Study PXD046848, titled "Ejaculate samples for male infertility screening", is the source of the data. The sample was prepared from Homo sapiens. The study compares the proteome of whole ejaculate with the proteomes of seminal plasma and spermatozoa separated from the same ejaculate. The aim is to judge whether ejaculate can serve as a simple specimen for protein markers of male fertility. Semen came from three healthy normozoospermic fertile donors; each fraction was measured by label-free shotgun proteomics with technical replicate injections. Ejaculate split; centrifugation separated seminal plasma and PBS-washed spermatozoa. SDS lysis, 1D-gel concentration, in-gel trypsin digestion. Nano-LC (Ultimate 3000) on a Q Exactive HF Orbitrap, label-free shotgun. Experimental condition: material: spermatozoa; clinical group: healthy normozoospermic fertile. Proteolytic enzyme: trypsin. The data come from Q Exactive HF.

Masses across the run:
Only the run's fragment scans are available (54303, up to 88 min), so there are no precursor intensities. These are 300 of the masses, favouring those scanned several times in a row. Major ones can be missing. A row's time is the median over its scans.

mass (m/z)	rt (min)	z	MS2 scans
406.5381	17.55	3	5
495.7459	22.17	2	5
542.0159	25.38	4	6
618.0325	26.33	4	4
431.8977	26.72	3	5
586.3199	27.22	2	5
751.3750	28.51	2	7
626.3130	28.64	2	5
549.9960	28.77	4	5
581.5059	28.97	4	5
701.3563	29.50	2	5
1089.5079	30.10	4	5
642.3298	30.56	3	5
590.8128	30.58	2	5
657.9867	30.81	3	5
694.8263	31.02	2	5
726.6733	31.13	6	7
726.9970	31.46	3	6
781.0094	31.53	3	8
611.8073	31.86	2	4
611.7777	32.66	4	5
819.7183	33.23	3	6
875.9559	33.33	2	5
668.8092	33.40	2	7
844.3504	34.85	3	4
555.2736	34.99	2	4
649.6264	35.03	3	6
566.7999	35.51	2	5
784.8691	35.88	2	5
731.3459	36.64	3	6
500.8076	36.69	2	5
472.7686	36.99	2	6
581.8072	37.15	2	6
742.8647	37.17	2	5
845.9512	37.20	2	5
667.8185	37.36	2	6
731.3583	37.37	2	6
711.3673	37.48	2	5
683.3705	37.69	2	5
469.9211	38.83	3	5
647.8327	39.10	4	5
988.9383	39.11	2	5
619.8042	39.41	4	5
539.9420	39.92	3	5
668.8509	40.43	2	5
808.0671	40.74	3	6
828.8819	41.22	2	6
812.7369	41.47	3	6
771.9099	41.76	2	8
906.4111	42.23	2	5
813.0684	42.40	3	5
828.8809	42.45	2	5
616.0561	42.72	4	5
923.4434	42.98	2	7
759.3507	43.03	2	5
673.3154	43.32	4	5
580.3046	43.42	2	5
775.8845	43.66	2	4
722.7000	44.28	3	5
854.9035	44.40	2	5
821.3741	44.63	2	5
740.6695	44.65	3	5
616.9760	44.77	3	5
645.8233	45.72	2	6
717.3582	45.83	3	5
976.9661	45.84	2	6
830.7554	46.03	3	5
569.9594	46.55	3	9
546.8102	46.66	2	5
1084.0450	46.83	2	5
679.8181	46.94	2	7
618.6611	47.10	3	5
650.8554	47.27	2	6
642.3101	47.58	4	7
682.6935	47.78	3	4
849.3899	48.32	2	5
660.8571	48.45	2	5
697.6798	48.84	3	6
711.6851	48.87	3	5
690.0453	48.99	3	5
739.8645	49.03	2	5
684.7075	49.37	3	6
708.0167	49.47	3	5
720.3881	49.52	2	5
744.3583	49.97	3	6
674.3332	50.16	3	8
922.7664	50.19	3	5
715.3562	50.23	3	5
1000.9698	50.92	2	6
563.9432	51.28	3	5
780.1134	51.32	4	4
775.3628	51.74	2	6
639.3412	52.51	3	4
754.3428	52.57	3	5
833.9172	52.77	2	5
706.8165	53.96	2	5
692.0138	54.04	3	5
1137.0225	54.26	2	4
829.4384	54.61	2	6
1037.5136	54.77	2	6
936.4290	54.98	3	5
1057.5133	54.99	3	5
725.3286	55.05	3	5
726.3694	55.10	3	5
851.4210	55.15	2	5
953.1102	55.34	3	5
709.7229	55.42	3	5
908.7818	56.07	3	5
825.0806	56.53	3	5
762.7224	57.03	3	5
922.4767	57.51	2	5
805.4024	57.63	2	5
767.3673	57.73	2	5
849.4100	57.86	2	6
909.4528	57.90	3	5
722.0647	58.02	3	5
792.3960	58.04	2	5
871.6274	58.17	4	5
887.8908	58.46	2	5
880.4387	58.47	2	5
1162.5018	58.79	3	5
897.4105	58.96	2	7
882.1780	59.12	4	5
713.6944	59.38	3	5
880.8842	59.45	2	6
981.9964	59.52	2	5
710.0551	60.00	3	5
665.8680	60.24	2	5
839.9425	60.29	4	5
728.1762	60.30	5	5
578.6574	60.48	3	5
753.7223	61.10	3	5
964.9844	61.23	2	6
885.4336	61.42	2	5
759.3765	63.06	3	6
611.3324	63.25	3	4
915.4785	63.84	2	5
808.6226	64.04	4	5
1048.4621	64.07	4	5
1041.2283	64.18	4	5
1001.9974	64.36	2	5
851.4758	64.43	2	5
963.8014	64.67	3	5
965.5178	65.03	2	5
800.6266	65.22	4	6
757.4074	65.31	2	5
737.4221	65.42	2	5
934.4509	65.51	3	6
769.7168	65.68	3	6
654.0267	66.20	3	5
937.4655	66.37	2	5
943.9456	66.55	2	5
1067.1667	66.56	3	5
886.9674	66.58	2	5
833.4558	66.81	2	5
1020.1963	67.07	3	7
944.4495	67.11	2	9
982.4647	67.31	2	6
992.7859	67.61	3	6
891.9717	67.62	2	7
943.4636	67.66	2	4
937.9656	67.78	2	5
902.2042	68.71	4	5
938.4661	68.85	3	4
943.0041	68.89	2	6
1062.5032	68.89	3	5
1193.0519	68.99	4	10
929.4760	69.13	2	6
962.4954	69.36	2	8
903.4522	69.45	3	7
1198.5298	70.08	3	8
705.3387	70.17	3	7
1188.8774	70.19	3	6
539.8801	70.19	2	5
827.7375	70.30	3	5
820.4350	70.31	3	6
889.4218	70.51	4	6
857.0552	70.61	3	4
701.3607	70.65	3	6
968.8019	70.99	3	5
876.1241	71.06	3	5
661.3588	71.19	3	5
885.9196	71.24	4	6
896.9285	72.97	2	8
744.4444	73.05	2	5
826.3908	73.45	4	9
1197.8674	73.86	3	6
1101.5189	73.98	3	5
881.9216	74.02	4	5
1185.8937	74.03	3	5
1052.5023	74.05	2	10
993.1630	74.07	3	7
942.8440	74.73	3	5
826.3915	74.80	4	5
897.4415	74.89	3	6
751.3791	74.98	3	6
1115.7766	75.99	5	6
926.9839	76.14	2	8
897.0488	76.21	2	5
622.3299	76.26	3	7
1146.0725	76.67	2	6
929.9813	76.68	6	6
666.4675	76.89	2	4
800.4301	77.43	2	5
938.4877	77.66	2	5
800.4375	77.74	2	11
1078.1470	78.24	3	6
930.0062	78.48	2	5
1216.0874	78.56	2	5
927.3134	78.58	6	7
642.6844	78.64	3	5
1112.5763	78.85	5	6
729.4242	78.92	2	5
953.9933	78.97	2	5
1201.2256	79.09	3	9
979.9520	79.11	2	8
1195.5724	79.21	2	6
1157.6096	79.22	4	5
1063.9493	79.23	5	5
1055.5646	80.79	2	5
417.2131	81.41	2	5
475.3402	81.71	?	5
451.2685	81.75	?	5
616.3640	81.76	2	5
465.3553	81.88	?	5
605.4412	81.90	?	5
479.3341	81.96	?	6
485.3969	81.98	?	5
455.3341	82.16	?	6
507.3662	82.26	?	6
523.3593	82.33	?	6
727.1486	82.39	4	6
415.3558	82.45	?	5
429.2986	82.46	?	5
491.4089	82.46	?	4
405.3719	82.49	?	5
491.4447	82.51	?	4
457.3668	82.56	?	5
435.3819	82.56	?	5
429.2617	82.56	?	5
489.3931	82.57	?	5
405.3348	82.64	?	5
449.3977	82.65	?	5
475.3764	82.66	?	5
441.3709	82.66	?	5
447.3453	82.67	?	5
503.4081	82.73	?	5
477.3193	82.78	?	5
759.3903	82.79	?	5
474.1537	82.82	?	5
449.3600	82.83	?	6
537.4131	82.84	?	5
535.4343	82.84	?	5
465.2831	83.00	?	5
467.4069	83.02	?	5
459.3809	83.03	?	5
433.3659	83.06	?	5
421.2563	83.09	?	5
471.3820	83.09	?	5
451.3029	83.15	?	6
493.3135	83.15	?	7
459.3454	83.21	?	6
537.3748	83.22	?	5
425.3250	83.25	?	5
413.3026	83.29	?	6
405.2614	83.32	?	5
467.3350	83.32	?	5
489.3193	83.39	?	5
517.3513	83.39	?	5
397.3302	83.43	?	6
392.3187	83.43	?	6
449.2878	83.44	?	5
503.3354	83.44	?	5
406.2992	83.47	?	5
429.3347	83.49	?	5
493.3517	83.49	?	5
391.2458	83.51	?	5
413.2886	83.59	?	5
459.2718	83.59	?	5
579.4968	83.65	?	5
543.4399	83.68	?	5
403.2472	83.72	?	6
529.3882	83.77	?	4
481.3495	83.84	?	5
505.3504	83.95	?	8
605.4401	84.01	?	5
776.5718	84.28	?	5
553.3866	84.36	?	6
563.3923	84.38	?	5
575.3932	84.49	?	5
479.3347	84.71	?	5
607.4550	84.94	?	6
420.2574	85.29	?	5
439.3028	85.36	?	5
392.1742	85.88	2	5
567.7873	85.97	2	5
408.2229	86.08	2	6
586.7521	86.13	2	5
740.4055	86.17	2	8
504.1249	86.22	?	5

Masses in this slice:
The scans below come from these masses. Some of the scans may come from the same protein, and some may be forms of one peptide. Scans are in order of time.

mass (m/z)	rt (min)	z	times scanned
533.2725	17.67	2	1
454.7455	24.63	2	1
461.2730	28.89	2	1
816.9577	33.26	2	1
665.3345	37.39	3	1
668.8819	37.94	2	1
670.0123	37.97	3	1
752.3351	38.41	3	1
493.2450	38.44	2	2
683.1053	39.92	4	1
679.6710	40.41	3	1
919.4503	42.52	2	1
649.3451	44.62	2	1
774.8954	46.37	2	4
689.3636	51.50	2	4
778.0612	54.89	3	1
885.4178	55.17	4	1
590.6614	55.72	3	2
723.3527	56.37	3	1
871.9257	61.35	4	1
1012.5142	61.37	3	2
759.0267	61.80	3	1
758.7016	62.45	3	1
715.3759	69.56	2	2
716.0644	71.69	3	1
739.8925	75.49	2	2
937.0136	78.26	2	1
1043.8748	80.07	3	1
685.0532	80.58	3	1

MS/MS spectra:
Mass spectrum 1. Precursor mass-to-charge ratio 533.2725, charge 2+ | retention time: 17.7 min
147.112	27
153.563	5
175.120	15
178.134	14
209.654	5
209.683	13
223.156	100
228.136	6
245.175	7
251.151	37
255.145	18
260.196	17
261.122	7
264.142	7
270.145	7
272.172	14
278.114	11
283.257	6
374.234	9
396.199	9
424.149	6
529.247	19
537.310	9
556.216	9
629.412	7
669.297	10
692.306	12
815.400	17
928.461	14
Peak assignments:
m/z 147.112: y1 +K
m/z 260.196: y2 +L
m/z 374.234: y3 +N
m/z 537.310: y4 +Y
m/z 815.400: y6 +YD
m/z 928.461: y7 +I
m/z 251.151: b2 +HI
m/z 529.247: b4 +YD
m/z 692.306: b5 +Y
m/z 396.199: b3-H2O
m/z 223.156: a2
m/z 228.136: internal NL
m/z 278.114: internal YN
Assignment: HIYDYNLK (near certain)
From: Actin-related protein T3 (ACTRT3, Q9BYD9)

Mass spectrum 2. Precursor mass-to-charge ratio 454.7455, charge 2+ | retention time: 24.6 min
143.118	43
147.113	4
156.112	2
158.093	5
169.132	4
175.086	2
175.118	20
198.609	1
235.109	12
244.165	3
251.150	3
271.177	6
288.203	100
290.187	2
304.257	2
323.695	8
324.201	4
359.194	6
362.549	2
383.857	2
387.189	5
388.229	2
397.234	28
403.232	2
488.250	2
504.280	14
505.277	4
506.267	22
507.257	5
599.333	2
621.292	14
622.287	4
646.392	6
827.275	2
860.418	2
Peak assignments:
m/z 175.118: y1 +R
m/z 288.203: y2 +L
m/z 403.232: y3 +D
m/z 504.280: y4 +T
m/z 506.267: b4
m/z 621.292: b5 +D
m/z 158.093: y1-NH3
m/z 271.177: y2-NH3
m/z 488.250: b4-H2O
Assignment: EFKTDLR (very likely)
From: Histone H3-7 (H3-7, Q5TEC6)

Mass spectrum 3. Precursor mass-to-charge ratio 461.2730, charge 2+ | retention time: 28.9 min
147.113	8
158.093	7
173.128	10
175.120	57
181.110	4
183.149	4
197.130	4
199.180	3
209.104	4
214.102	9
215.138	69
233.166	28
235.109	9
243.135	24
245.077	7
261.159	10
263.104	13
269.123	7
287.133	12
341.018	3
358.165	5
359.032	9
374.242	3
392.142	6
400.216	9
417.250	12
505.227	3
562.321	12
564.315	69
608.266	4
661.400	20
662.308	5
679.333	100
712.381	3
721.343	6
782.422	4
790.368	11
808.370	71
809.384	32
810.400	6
Peak assignments:
m/z 147.113: y1 +K
m/z 374.242: y4 +GGL
m/z 562.321: y6 +TS
m/z 661.400: y7 +V
m/z 261.159: b2 +LF
m/z 233.166: a2
Assignment: LFVTSGGLK (very likely)
From: Sperm-associated antigen 6 (SPAG6, O75602)

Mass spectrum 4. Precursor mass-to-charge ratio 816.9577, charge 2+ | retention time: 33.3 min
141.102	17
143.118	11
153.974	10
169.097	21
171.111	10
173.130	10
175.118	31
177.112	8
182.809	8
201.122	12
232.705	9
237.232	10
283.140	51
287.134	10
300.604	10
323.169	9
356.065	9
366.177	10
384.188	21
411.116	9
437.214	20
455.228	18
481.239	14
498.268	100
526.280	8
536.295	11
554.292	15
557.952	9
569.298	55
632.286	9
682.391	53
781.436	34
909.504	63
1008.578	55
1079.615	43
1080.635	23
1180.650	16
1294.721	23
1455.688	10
Peak assignments:
m/z 175.118: y1 +R
m/z 498.268: y4 +PPE
m/z 569.298: y5 +A
m/z 682.391: y6 +I
m/z 909.504: y8 +QV
m/z 1008.578: y9 +V
m/z 1079.615: y10 +A
m/z 1180.650: y11 +T
m/z 1294.721: y12 +N
m/z 171.111: b2 +VA
m/z 554.292: b6
m/z 287.134: y2-NH3
m/z 384.188: y3-NH3
m/z 481.239: y4-NH3
m/z 143.118: a2
m/z 141.102: internal AP-CO
m/z 169.097: internal AP
m/z 283.140: internal PAN
Assignment: VAPANTAVQVIAPPER (near certain)
From: Actin-related protein T3 (ACTRT3, Q9BYD9)

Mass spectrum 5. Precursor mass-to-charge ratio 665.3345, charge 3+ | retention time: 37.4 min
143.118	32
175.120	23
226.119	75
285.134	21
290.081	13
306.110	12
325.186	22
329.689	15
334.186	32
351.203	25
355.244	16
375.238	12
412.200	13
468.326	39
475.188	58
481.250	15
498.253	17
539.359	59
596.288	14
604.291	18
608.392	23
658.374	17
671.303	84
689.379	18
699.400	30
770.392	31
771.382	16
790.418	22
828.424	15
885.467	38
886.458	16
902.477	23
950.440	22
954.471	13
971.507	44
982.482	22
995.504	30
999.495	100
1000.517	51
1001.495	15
Peak assignments:
m/z 475.188: y4
m/z 671.303: y6 +PV
m/z 770.392: y7 +V
m/z 995.504: y9 +PQ
m/z 498.253: y9++
m/z 355.244: b3 +RVV
m/z 468.326: b4 +I
m/z 539.359: b5 +A
m/z 699.400: b6 +C[+57.0215]
m/z 828.424: b7 +E
m/z 885.467: b8 +G
m/z 999.495: b9 +N
m/z 902.477: b16++
m/z 982.482: b9-NH3
m/z 604.291: b11-NH3++
m/z 971.507: a9
m/z 226.119: internal PQ
m/z 285.134: internal HF
m/z 290.081: internal C[+57.0215]E
m/z 325.186: internal PQV
m/z 334.186: internal PVH
m/z 481.250: internal PVHF
Assignment: RVVIAC[+57.0215]EGNPQVPVHFDG (near certain)
From: Ribonuclease 4 (RNASE4, P34096)

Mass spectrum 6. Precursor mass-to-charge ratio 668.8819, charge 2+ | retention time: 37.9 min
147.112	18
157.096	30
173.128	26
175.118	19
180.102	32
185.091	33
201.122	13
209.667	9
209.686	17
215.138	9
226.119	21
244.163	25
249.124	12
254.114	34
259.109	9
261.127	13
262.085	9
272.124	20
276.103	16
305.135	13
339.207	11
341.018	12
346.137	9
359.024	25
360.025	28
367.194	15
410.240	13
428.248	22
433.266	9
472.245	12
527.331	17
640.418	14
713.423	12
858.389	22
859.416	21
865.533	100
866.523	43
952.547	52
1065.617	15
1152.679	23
Peak assignments:
m/z 175.118: y1 +R
m/z 527.331: y5
m/z 640.418: y6 +L
m/z 865.533: y8 +PQ
m/z 433.266: y8++
m/z 952.547: y9 +S
m/z 1152.679: y11 +SL
m/z 185.091: b2 +SP
m/z 272.124: b3 +S
m/z 472.245: b5 +LS
m/z 254.114: b3-H2O
m/z 367.194: b4-H2O
m/z 157.096: a2
m/z 173.128: internal SL-CO
m/z 201.122: internal SL
m/z 226.119: internal PQ
m/z 410.240: internal PQLA
Assignment: SPSLSPQLAAPIR (near certain)
From: Spermatogenesis-associated protein 4 (SPATA4, Q8NEY3)

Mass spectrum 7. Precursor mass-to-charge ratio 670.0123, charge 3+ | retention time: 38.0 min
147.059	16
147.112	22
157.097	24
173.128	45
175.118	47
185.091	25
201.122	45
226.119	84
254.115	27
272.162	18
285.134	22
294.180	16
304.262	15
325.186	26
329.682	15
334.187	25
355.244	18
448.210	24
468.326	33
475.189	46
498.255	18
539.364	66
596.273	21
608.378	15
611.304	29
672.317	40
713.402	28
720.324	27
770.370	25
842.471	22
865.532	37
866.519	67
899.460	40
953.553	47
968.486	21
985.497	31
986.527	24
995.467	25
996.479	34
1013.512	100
Relative to scan 5, the neutral mass is about 14.03 Da heavier. Shared peaks include scan 5's b3, b4, b5, y4 and y9++. Shifted by that mass: that scan's b7 to 842.471, b9 to 1013.512.
Peak assignments:
m/z 475.189: y4
m/z 770.370: y7 +VPV
m/z 498.255: y9++ +PQ
m/z 355.244: b3 +RVV
m/z 468.326: b4 +I
m/z 539.364: b5 +A
m/z 713.402: b6 +C[+71.0371]
m/z 842.471: b7 +E
m/z 899.460: b8 +G
m/z 1013.512: b9 +N
m/z 996.479: b9-NH3
m/z 611.304: b11-NH3++
m/z 325.186: internal PQV
m/z 334.187: internal PVH
Assignment: RVVIAC[+71.0371]EGNPQVPVHFDG (very likely)
From: Ribonuclease 4 (RNASE4, P34096)

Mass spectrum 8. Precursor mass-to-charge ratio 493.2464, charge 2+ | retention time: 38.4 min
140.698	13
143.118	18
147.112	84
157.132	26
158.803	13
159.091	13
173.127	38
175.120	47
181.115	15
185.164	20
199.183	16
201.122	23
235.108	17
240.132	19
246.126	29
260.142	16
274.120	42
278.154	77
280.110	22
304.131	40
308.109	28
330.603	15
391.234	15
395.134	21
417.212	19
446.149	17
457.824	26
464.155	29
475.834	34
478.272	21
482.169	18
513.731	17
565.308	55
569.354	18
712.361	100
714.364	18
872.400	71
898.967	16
Peak assignments:
m/z 147.112: y1 +K
m/z 278.154: y2 +M
m/z 391.234: y3 +I
m/z 478.272: y4 +S
m/z 565.308: y5 +S
m/z 712.361: y6 +F
m/z 872.400: y7 +C[+57.0215]
m/z 274.120: b2 +IC[+57.0215]
m/z 260.142: y2-H2O
m/z 246.126: a2
m/z 173.127: internal SI-CO
m/z 201.122: internal SI
m/z 235.108: internal FS
m/z 482.169: internal C[+57.0215]FSS
Assignment: IC[+57.0215]FSSIMK (near certain)
From: Actin-related protein T3 (ACTRT3, Q9BYD9)

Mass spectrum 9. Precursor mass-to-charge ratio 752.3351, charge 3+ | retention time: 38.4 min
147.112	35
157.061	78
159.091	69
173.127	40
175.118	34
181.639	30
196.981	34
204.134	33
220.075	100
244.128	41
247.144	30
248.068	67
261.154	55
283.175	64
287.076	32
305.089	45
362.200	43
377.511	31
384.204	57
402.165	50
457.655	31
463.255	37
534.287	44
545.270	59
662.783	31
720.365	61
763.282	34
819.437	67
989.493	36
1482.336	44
Peak assignments:
m/z 147.112: y1 +K
m/z 261.154: y2 +N
m/z 362.200: y3 +T
m/z 463.255: y4 +T
m/z 534.287: y5 +A
m/z 720.365: y6 +W
m/z 819.437: y7 +V
m/z 248.068: b2 +C[+57.0215]S
m/z 305.089: b3 +G
m/z 244.128: y2-NH3
m/z 287.076: b3-H2O
m/z 220.075: a2
m/z 159.091: W immonium
Assignment: C[+57.0215]SGPMC[+57.0215]THYTQIVWATTNK (very likely)
From: Cysteine-rich secretory protein LCCL domain-containing 2 (CRISPLD2, Q9H0B8)

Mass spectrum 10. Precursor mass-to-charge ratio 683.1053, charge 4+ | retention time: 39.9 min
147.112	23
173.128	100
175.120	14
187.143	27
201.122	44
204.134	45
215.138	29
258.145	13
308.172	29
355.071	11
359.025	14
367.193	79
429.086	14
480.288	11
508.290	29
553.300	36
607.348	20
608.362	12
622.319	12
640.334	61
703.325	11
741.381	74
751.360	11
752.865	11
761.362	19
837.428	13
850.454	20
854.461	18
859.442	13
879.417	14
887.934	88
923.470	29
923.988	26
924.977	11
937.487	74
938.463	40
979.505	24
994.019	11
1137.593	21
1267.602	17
Peak assignments:
m/z 147.112: y1 +K
m/z 204.134: y2 +G
m/z 367.193: y3 +Y
m/z 553.300: y5 +SV
m/z 640.334: y6 +S
m/z 741.381: y7 +T
m/z 854.461: y8 +L
m/z 201.122: b2 +SL
m/z 258.145: b3 +G
m/z 508.290: b5 +LH
m/z 607.348: b6 +V
m/z 850.454: b8 +NE
m/z 761.362: b13++
m/z 859.442: b15++ +PV
m/z 887.934: b16++ +G
m/z 937.487: b17++ +V
m/z 994.019: b18++ +L
m/z 622.319: y6-H2O
m/z 837.428: y8-NH3
m/z 752.865: b13-NH3++
m/z 879.417: b16-NH3++
m/z 173.128: a2
m/z 187.143: internal LT-CO
m/z 215.138: internal LT
m/z 308.172: internal GLH
Assignment: SLGLHVNEEEQERPVGVLTSSVYGK isolated at M+2 (near certain)
From: Cilia- and flagella-associated protein 90 (CFAP90, A4QMS7)

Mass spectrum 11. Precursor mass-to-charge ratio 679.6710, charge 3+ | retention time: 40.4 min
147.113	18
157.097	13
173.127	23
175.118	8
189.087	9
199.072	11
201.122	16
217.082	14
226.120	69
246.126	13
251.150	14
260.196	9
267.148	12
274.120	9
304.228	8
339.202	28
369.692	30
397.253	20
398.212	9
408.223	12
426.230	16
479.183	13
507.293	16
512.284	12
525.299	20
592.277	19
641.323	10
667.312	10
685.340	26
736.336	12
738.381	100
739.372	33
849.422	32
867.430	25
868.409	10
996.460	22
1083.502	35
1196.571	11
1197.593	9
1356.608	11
Peak assignments:
m/z 147.113: y1 +K
m/z 260.196: y2 +I
m/z 397.253: y3 +H
m/z 512.284: y4 +D
m/z 641.323: y5 +E
m/z 738.381: y6 +P
m/z 369.692: y6++
m/z 867.430: y7 +E
m/z 996.460: y8 +E
m/z 1083.502: y9 +S
m/z 1196.571: y10 +L
m/z 1356.608: y11 +C[+57.0215]
m/z 157.097: b2 +GV
m/z 849.422: y7-H2O
m/z 173.127: internal LS-CO
m/z 189.087: internal SE-CO
m/z 199.072: internal SE-H2O
m/z 201.122: internal LS
m/z 217.082: internal SE
m/z 226.120: internal PQ
m/z 246.126: internal C[+57.0215]L-CO
m/z 251.150: internal HI
m/z 274.120: internal C[+57.0215]L
m/z 339.202: internal PQL
m/z 426.230: internal PQLS
m/z 525.299: internal PQLSV
Assignment: GVPQLSVC[+57.0215]LSEEPEDHIK (near certain)
From: Sperm-associated antigen 6 (SPAG6, O75602)

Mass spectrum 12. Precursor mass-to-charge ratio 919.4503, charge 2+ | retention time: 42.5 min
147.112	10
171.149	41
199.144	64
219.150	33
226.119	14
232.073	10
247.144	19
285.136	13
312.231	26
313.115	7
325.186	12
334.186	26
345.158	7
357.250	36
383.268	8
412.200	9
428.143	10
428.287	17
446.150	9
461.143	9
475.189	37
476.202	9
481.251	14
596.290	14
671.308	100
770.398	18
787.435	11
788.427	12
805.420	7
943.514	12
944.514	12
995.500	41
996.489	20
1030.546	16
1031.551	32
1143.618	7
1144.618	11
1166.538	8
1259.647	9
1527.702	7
Against scan 5, the neutral mass is about 156.10 Da lighter. Shared peaks include scan 5's y4, y6, y7 and y9. Shifted by that mass: scan 5's b3 to 199.144 (b2 here), b4 to 312.231 (b3 here), b5 to 383.268 (b4 here).
Peak assignments:
m/z 475.189: y4
m/z 671.308: y6 +PV
m/z 770.398: y7 +V
m/z 995.500: y9 +PQ
m/z 1166.538: y11 +GN
m/z 199.144: b2 +VV
m/z 312.231: b3 +I
m/z 383.268: b4 +A
m/z 171.149: a2
m/z 226.119: internal PQ
m/z 232.073: internal AC[+57.0215]
m/z 285.136: internal HF
m/z 325.186: internal PQV
m/z 334.186: internal PVH
m/z 345.158: internal IAC[+57.0215]
m/z 461.143: internal C[+57.0215]EGN
Assignment: VVIAC[+57.0215]EGNPQVPVHFDG (near certain)
From: Ribonuclease 4 (RNASE4, P34096)

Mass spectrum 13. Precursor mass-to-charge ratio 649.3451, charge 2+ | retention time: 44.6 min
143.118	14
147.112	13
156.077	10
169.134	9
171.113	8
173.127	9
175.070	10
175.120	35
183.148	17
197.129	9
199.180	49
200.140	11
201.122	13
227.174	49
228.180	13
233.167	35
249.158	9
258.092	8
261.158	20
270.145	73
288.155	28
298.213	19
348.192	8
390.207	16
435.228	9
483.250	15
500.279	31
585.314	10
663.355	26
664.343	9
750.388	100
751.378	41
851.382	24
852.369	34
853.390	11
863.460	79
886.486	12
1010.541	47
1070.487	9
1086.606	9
Peak assignments:
m/z 175.120: y1 +R
m/z 500.279: y4 +PVE
m/z 663.355: y5 +Y
m/z 750.388: y6 +S
m/z 863.460: y7 +I
m/z 1010.541: y8 +F
m/z 175.070: b2 +SS
m/z 288.155: b3 +L
m/z 435.228: b4 +F
m/z 483.250: y4-NH3
m/z 270.145: b3-H2O
m/z 169.134: internal PV-CO
m/z 197.129: internal PV
m/z 348.192: internal SLF
Assignment: SSLFISYPVER (near certain)
From: Actin-related protein T3 (ACTRT3, Q9BYD9)

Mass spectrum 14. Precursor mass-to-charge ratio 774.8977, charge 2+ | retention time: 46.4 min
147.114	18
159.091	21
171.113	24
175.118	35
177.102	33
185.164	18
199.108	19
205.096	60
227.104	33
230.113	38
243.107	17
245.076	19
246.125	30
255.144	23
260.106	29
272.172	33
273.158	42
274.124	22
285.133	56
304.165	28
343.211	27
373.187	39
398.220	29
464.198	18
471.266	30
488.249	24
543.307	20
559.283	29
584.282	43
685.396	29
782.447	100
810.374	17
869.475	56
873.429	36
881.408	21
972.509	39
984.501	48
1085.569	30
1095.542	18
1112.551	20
Peak assignments: nothing assigned
Assignment: no peptide assigned
Several fragments fit a peptide of similar m/z: FHLGEPEASTQFMTQNYQDSPTLQAPR (4+), giving y1 175.118, y2 272.172, b2 285.133, y3 343.211, b3 398.220, y4 471.266, b5 584.282, y6 685.396, y7 782.447, b7 810.374

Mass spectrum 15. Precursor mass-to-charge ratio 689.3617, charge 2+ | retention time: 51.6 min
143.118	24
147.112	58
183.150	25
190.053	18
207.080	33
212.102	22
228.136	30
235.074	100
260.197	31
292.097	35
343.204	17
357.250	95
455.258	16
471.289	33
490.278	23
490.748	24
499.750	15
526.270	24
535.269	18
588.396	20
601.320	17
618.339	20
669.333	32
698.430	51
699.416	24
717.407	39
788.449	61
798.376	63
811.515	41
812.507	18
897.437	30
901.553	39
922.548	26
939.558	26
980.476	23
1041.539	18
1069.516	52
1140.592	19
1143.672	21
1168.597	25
Peak assignments:
m/z 147.112: y1 +K
m/z 260.197: y2 +L
m/z 357.250: y3 +P
m/z 471.289: y4 +N
m/z 698.430: y6 +NL
m/z 811.515: y7 +I
m/z 939.558: y8 +Q
m/z 1143.672: y10 +GF
m/z 235.074: b2 +M[+15.9949]S
m/z 292.097: b3 +G
m/z 922.548: y8-NH3
m/z 207.080: a2
m/z 212.102: internal NP
m/z 228.136: internal IN
Assignment: M[+15.9949]SGFQINLNPLK (near certain)
From: Synaptophysin-like protein 1 (SYPL1, Q16563)

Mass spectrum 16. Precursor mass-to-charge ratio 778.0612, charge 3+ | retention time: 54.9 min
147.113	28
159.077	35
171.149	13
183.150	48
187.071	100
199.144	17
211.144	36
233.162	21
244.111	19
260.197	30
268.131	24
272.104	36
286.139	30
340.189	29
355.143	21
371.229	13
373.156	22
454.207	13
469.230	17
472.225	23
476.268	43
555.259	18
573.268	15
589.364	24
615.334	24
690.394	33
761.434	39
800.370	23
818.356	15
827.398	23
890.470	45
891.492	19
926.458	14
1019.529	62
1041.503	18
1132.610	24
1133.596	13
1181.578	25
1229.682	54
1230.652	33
Peak assignments: nothing assigned
Assignment: no reliable match

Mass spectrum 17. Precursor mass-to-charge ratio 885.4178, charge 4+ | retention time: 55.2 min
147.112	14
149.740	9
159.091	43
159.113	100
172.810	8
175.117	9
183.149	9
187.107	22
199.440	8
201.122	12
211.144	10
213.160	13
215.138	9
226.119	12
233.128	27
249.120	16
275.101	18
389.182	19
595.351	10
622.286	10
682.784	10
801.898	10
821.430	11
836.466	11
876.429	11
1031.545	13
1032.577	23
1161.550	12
Peak assignments: nothing assigned
Assignment: no reliable match

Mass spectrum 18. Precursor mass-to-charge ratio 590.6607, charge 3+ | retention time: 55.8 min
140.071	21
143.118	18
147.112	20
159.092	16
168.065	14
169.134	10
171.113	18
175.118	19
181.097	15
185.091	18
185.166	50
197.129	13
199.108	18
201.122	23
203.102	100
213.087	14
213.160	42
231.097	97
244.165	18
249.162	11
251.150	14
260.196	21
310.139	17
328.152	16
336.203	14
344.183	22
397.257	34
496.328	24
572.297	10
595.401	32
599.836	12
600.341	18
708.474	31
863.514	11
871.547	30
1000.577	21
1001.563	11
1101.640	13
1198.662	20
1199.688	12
Peak assignments:
m/z 147.112: y1 +K
m/z 260.196: y2 +L
m/z 397.257: y3 +H
m/z 496.328: y4 +V
m/z 595.401: y5 +V
m/z 708.474: y6 +L
m/z 871.547: y7 +Y
m/z 1000.577: y8 +E
m/z 1101.640: y9 +T
m/z 1198.662: y10 +P
m/z 599.836: y10++
m/z 231.097: b2 +TE
m/z 344.183: b3 +L
m/z 572.297: b5 +VE
m/z 213.087: b2-H2O
m/z 203.102: a2
m/z 171.113: internal PT-CO
m/z 181.097: internal PT-H2O
m/z 185.166: internal LV-CO
m/z 199.108: internal PT
m/z 213.160: internal LV
m/z 251.150: internal HL
m/z 310.139: internal EPT-H2O
m/z 328.152: internal EPT
m/z 336.203: internal VVH
m/z 600.341: y10++ 13C
Assignment: TELVEPTEYLVVHLK (near certain)
From: Aminopeptidase N (ANPEP, P15144)

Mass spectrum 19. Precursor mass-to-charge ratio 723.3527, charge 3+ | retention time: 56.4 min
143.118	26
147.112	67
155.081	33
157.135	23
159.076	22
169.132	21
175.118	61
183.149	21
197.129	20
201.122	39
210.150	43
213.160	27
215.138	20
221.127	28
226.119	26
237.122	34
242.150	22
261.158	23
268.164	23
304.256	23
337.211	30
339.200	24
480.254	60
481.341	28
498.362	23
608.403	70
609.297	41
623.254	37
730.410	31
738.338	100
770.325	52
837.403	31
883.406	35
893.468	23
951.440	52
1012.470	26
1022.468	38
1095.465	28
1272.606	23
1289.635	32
Peak assignments:
m/z 175.118: y1 +R
m/z 480.254: y4 +YAA
m/z 609.297: y5 +E
m/z 738.338: y6 +E
m/z 837.403: y7 +V
m/z 951.440: y8 +N
m/z 1022.468: y9 +A
m/z 1289.635: y12 +PGL
m/z 159.076: b2 +SA
m/z 1272.606: y12-NH3
m/z 242.150: internal GLA
m/z 268.164: internal PGL
m/z 339.200: internal PGLA
Assignment: SALSC[+57.0215]C[+57.0215]VVPGLANVEEYAAR isolated at M+2 (very likely)
From: Kelch-like protein 10 (KLHL10, Q6JEL2)

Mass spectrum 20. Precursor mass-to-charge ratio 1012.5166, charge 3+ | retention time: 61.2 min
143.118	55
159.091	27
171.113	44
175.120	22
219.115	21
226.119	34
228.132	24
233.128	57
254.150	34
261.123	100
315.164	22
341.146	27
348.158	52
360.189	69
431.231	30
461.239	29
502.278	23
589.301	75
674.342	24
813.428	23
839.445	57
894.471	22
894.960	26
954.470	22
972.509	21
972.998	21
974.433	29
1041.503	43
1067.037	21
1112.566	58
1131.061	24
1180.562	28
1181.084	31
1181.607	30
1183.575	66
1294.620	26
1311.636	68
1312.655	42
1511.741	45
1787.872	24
Peak assignments: nothing assigned
Assignment: no reliable match
Several fragments fit a peptide of similar m/z: AVGSPYVVESTGVYLSIQAASDHISAGAQR (3+), giving b2 171.113, y1 175.120, b3 228.132, b4 315.164, y6 589.301, y8 839.445, y9 954.470, y10 1041.503, y12 1183.575, y13 1311.636

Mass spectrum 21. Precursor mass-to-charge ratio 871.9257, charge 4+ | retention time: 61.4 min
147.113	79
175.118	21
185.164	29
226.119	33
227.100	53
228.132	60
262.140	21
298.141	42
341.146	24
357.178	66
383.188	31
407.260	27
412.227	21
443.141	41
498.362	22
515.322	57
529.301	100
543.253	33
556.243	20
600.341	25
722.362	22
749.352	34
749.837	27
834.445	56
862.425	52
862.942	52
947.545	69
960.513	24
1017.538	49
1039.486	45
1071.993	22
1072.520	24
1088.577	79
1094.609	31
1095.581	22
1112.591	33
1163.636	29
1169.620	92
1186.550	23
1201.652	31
Peak assignments:
m/z 147.113: y1 +K
m/z 262.140: y2 +D
m/z 529.301: y5 +PGI
m/z 600.341: y6 +A
m/z 749.352: y13++
m/z 834.445: b7
m/z 947.545: b8 +L
m/z 1094.609: b9 +F
m/z 1186.550: y21-NH3++
m/z 1163.636: b10-H2O
m/z 185.164: a2
m/z 226.119: internal APG
m/z 298.141: internal PEA
m/z 357.178: internal DQL
Assignment: VIQLHDQLFSC[+57.0215]PEALFSPC[+57.0215]HM[+15.9949]NLEAPGIDK isolated at M+2 (likely); or VIQLHDQLFSC[+57.0215]PEALFSPC[+57.0215]HM[+15.9949]N[+0.9840]LEAPGIDK isolated at M+1 (long shot)
From: Actin-related protein T3 (ACTRT3, Q9BYD9)

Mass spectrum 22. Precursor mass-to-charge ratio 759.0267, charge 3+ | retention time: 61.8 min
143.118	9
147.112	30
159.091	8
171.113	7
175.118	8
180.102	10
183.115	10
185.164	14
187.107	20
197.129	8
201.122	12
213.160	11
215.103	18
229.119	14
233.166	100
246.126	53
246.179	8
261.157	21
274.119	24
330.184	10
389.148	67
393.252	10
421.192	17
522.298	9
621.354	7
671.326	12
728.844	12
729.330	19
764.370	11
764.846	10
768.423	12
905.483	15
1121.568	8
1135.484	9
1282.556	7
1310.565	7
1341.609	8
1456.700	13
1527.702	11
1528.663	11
Peak assignments:
m/z 147.112: y1 +K
m/z 246.179: y2 +V
m/z 393.252: y3 +F
m/z 197.129: y3++
m/z 522.298: y4 +E
m/z 621.354: y5 +V
m/z 768.423: y6 +F
m/z 905.483: y7 +H
m/z 1121.568: y9 +SE
m/z 671.326: y11++ +GY
m/z 1456.700: y12 +N[+0.9840]
m/z 728.844: y12++
m/z 1527.702: y13 +A
m/z 764.370: y13++
m/z 261.157: b2 +FI
m/z 421.192: b3 +C[+57.0215]
m/z 233.166: a2
m/z 143.118: internal VA-CO
m/z 171.113: internal VA
m/z 187.107: internal DV-CO
m/z 201.122: internal LD-CO
m/z 215.103: internal DV
m/z 229.119: internal LD
m/z 389.148: internal C[+57.0215]LD
Assignment: FIC[+57.0215]LDVAN[+0.9840]GYSEHFVEFVK (near certain)
From: GMP reductase 1 (GMPR, P36959)

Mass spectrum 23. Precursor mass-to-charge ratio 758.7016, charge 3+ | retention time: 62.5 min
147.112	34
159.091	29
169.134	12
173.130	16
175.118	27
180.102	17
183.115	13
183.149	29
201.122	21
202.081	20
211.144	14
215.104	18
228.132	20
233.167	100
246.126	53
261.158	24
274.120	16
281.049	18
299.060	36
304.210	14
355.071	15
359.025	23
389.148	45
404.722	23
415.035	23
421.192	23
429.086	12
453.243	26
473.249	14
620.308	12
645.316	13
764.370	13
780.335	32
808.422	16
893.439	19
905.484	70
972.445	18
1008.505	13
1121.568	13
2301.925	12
Relative to scan 22, this peptide measures about 0.98 Da lighter. The peaks in common include that scan's b2, b3, y1, y7 and y9.
Peak assignments:
m/z 147.112: y1 +K
m/z 905.484: y7
m/z 453.243: y7++
m/z 1121.568: y9 +SE
m/z 261.158: b2 +FI
m/z 421.192: b3 +C[+57.0215]
m/z 972.445: b9-H2O
m/z 233.167: a2
m/z 389.148: internal C[+57.0215]LD
Assignment: FIC[+57.0215]LDVANGYSEHFVEFVK (very likely)
From: GMP reductase 1 (GMPR, P36959)

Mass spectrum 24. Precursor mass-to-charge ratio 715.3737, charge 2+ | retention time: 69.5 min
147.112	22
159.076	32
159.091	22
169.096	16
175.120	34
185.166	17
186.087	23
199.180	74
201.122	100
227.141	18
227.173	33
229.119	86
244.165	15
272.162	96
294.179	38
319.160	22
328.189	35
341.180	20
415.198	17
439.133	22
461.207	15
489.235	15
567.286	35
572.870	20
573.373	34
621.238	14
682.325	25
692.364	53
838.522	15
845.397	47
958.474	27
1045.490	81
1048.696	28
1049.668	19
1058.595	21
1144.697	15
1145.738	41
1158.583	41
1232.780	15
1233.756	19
Peak assignments:
m/z 147.112: y1 +K
m/z 294.179: y2 +F
m/z 567.286: y4 +C[+57.0215]I
m/z 682.325: y5 +D
m/z 845.397: y6 +Y
m/z 958.474: y7 +L
m/z 1045.490: y8 +S
m/z 1158.583: y9 +I
m/z 159.076: b2 +TG
m/z 272.162: b3 +I
m/z 244.165: a3
Assignment: TGIISLYDC[+57.0215]IFK (near certain)
From: Cilia- and flagella-associated protein 90 (CFAP90, A4QMS7)

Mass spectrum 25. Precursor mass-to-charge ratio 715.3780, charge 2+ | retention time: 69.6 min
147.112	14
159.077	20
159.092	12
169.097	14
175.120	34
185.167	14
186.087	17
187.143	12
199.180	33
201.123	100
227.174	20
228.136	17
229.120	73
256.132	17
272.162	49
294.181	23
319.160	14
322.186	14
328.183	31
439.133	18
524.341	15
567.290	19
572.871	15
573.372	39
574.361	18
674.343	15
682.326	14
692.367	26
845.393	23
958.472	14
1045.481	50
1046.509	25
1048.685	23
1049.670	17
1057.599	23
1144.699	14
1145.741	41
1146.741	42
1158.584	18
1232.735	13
Same precursor as scan 24 and at about the same time. The peaks in common include scan 24's b3, y1, y2, y4, y5, y6, y7 and y9.
Peak assignments:
m/z 147.112: y1 +K
m/z 294.181: y2 +F
m/z 567.290: y4 +C[+57.0215]I
m/z 682.326: y5 +D
m/z 845.393: y6 +Y
m/z 958.472: y7 +L
m/z 1158.584: y9 +IS
m/z 159.077: b2 +TG
m/z 272.162: b3 +I
Assignment: TGIISLYDC[+57.0215]IFK (very likely)
From: Cilia- and flagella-associated protein 90 (CFAP90, A4QMS7)

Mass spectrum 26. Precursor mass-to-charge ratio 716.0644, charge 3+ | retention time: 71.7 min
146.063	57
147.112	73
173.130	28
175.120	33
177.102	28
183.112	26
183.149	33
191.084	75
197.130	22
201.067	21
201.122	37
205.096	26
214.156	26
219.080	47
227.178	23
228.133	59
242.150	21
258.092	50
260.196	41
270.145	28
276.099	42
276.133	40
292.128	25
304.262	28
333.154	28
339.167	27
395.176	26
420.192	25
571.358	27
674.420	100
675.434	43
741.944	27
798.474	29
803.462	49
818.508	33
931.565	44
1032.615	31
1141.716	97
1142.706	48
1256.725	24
Peak assignments:
m/z 147.112: y1 +K
m/z 260.196: y2 +I
m/z 674.420: y6
m/z 803.462: y7 +E
m/z 931.565: y8 +K
m/z 1141.716: y10 +PL
m/z 571.358: y10++
m/z 741.944: y13++ +NLN
m/z 798.474: y14++ +I
m/z 219.080: b2 +MS
m/z 276.099: b3 +G
m/z 201.067: b2-H2O
m/z 258.092: b3-H2O
m/z 191.084: a2
m/z 177.102: internal GF-CO
m/z 205.096: internal GF
m/z 214.156: internal QI-CO
m/z 228.133: internal IN
m/z 242.150: internal QI
m/z 276.133: internal FQ
m/z 292.128: internal SGF
m/z 333.154: internal GFQ
Assignment: MSGFQINLNPLKEPLGFIK (near certain)
From: Synaptophysin-like protein 1 (SYPL1, Q16563)

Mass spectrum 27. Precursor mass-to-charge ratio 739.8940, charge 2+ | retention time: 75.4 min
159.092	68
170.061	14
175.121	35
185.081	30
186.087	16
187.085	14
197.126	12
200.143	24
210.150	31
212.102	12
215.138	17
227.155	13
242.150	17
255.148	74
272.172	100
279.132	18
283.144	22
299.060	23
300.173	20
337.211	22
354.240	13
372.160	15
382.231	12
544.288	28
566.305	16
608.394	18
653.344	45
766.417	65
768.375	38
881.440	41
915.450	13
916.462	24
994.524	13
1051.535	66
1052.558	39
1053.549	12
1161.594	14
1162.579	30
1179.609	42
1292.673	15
Peak assignments:
m/z 175.121: y1 +R
m/z 272.172: y2 +P
m/z 566.305: y4 +FF
m/z 653.344: y5 +S
m/z 766.417: y6 +L
m/z 881.440: y7 +D
m/z 994.524: y8 +L
m/z 1051.535: y9 +G
m/z 1179.609: y10 +Q
m/z 1292.673: y11 +L
m/z 300.173: b2 +WL
m/z 255.148: y2-NH3
m/z 1161.594: y10-H2O
m/z 1162.579: y10-NH3
m/z 186.087: internal QG
m/z 242.150: internal LQ
m/z 159.092: W immonium
Assignment: WLQGLDLSFFPR (near certain)
From: Spermatogenesis-associated protein 4 (SPATA4, Q8NEY3)

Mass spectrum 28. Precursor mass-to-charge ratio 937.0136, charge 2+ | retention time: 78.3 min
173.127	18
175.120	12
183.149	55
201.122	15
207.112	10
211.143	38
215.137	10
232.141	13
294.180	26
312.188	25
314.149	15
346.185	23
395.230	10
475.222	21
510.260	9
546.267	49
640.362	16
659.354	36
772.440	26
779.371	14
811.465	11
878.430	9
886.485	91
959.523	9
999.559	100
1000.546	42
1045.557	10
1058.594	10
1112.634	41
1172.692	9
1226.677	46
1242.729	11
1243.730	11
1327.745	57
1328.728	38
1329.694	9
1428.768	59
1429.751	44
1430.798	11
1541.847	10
Peak assignments:
m/z 175.120: y1 +R
m/z 232.141: y2 +G
m/z 346.185: y3 +N
m/z 475.222: y4 +E
m/z 546.267: y5 +A
m/z 659.354: y6 +L
m/z 772.440: y7 +L
m/z 886.485: y8 +N
m/z 999.559: y9 +I
m/z 1112.634: y10 +L
m/z 1226.677: y11 +N
m/z 1428.768: y13 +TT
m/z 1541.847: y14 +L
m/z 1327.745: b12
m/z 811.465: y15-NH3++
m/z 314.149: b3-H2O
m/z 207.112: a2
m/z 183.149: internal PL-CO
m/z 211.143: internal PL
Assignment: FSPLTTNLINLLAENGR (near certain)
From: ATP synthase peripheral stalk subunit OSCP, mitochondrial (ATP5PO, P48047)

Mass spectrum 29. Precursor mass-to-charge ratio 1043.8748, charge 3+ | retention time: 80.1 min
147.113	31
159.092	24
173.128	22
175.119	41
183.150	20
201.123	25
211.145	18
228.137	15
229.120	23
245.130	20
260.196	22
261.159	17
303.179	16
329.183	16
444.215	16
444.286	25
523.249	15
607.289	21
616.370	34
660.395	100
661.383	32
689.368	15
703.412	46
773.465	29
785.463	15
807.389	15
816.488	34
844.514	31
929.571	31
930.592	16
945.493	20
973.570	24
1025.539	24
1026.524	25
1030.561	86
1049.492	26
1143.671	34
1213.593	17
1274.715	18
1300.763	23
Peak assignments:
m/z 147.113: y1 +K
m/z 260.196: y2 +I
m/z 616.370: y6
m/z 703.412: y7 +S
m/z 816.488: y8 +L
m/z 929.571: y9 +I
m/z 245.130: b2 +FP
m/z 607.289: b11++
m/z 329.183: internal LSGA
Assignment: FPEHTIM[+15.9949]AGNVVTGEMVEELILSGADIIK (toss-up)
From: GMP reductase 1 (GMPR, P36959), if the peptide is right

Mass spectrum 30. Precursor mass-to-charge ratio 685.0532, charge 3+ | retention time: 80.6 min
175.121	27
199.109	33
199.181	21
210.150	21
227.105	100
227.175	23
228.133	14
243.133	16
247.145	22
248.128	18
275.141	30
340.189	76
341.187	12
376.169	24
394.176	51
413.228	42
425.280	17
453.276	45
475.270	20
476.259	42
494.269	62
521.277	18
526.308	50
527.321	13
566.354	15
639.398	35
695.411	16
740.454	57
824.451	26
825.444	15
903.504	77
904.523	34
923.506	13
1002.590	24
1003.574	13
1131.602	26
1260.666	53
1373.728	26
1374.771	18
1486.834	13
Peak assignments:
m/z 175.121: y1 +R
m/z 413.228: y3 +TH
m/z 526.308: y4 +L
m/z 639.398: y5 +L
m/z 740.454: y6 +T
m/z 903.504: y7 +Y
m/z 1002.590: y8 +V
m/z 1131.602: y9 +E
m/z 1260.666: y10 +E
m/z 1373.728: y11 +I
m/z 1486.834: y12 +L
m/z 228.133: b3 +AGV
m/z 904.523: b9-H2O
m/z 340.189: internal PEI
m/z 453.276: internal PEIL
m/z 566.354: internal PEILI
Assignment: AGVPEILIEEVYTLLTHR (very likely)
From: Spermatogenesis-associated protein 4 (SPATA4, Q8NEY3)

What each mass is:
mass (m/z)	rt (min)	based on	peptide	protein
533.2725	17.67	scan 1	HIYDYNLK	ACTRT3
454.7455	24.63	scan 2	EFKTDLR	H3-7
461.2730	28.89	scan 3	LFVTSGGLK	SPAG6
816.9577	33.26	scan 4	VAPANTAVQVIAPPER	ACTRT3
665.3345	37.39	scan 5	RVVIAC[+57.0215]EGNPQVPVHFDG	RNASE4
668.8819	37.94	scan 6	SPSLSPQLAAPIR	SPATA4
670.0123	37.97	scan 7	RVVIAC[+71.0371]EGNPQVPVHFDG	RNASE4
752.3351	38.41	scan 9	C[+57.0215]SGPMC[+57.0215]THYTQIVWATTNK	CRISPLD2
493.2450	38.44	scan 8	IC[+57.0215]FSSIMK	ACTRT3
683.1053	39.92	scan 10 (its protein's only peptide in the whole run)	SLGLHVNEEEQERPVGVLTSSVYGK isolated at M+2	CFAP90 (rests on one peptide)
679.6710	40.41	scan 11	GVPQLSVC[+57.0215]LSEEPEDHIK	SPAG6
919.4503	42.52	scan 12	VVIAC[+57.0215]EGNPQVPVHFDG	RNASE4
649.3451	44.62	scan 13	SSLFISYPVER	ACTRT3
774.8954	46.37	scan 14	unlabelled	-
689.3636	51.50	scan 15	M[+15.9949]SGFQINLNPLK	SYPL1
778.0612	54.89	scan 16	unlabelled	-
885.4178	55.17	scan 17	unlabelled	-
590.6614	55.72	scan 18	TELVEPTEYLVVHLK	ANPEP
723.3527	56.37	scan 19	SALSC[+57.0215]C[+57.0215]VVPGLANVEEYAAR isolated at M+2	KLHL10
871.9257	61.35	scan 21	VIQLHDQLFSC[+57.0215]PEALFSPC[+57.0215]HM[+15.9949]NLEAPGIDK isolated at M+2 (uncertain)	ACTRT3
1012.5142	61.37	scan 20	unlabelled	-
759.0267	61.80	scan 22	FIC[+57.0215]LDVAN[+0.9840]GYSEHFVEFVK	GMPR
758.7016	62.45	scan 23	FIC[+57.0215]LDVANGYSEHFVEFVK	GMPR
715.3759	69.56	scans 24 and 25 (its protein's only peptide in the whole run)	TGIISLYDC[+57.0215]IFK	CFAP90 (rests on one peptide)
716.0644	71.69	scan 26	MSGFQINLNPLKEPLGFIK	SYPL1
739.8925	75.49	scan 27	WLQGLDLSFFPR	SPATA4
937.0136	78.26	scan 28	FSPLTTNLINLLAENGR	ATP5PO
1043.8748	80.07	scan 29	FPEHTIM[+15.9949]AGNVVTGEMVEELILSGADIIK (only a guess)	GMPR, if the peptide is right
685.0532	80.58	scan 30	AGVPEILIEEVYTLLTHR	SPATA4

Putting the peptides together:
- Scans 1, 4, 8, 13 and 21: 5 peptides of Actin-related protein T3 (ACTRT3, Q9BYD9). These scans cover residues 62-72, 87-94, 244-281 and 317-332 of its 372 residues.
- Scans 3 and 11: 2 peptides of Sperm-associated antigen 6 (SPAG6, O75602). These scans cover residues 336-353 and 449-457 of its 509 residues.
- Scans 5, 7 and 12: 2 peptides of Ribonuclease 4 (RNASE4, P34096). These scans cover residues 130-147 of its 147 residues.
- Scans 6, 27 and 30: 3 peptides of Spermatogenesis-associated protein 4 (SPATA4, Q8NEY3). These scans cover residues 21-33, 58-69 and 138-155 of its 305 residues.
- Scans 10, 24 and 25: 2 peptides of Cilia- and flagella-associated protein 90 (CFAP90, A4QMS7). These scans cover residues 50-61 and 80-104 of its 147 residues.
- Scans 15 and 26: 2 peptides of Synaptophysin-like protein 1 (SYPL1, Q16563). These scans cover residues 19-37 of its 259 residues.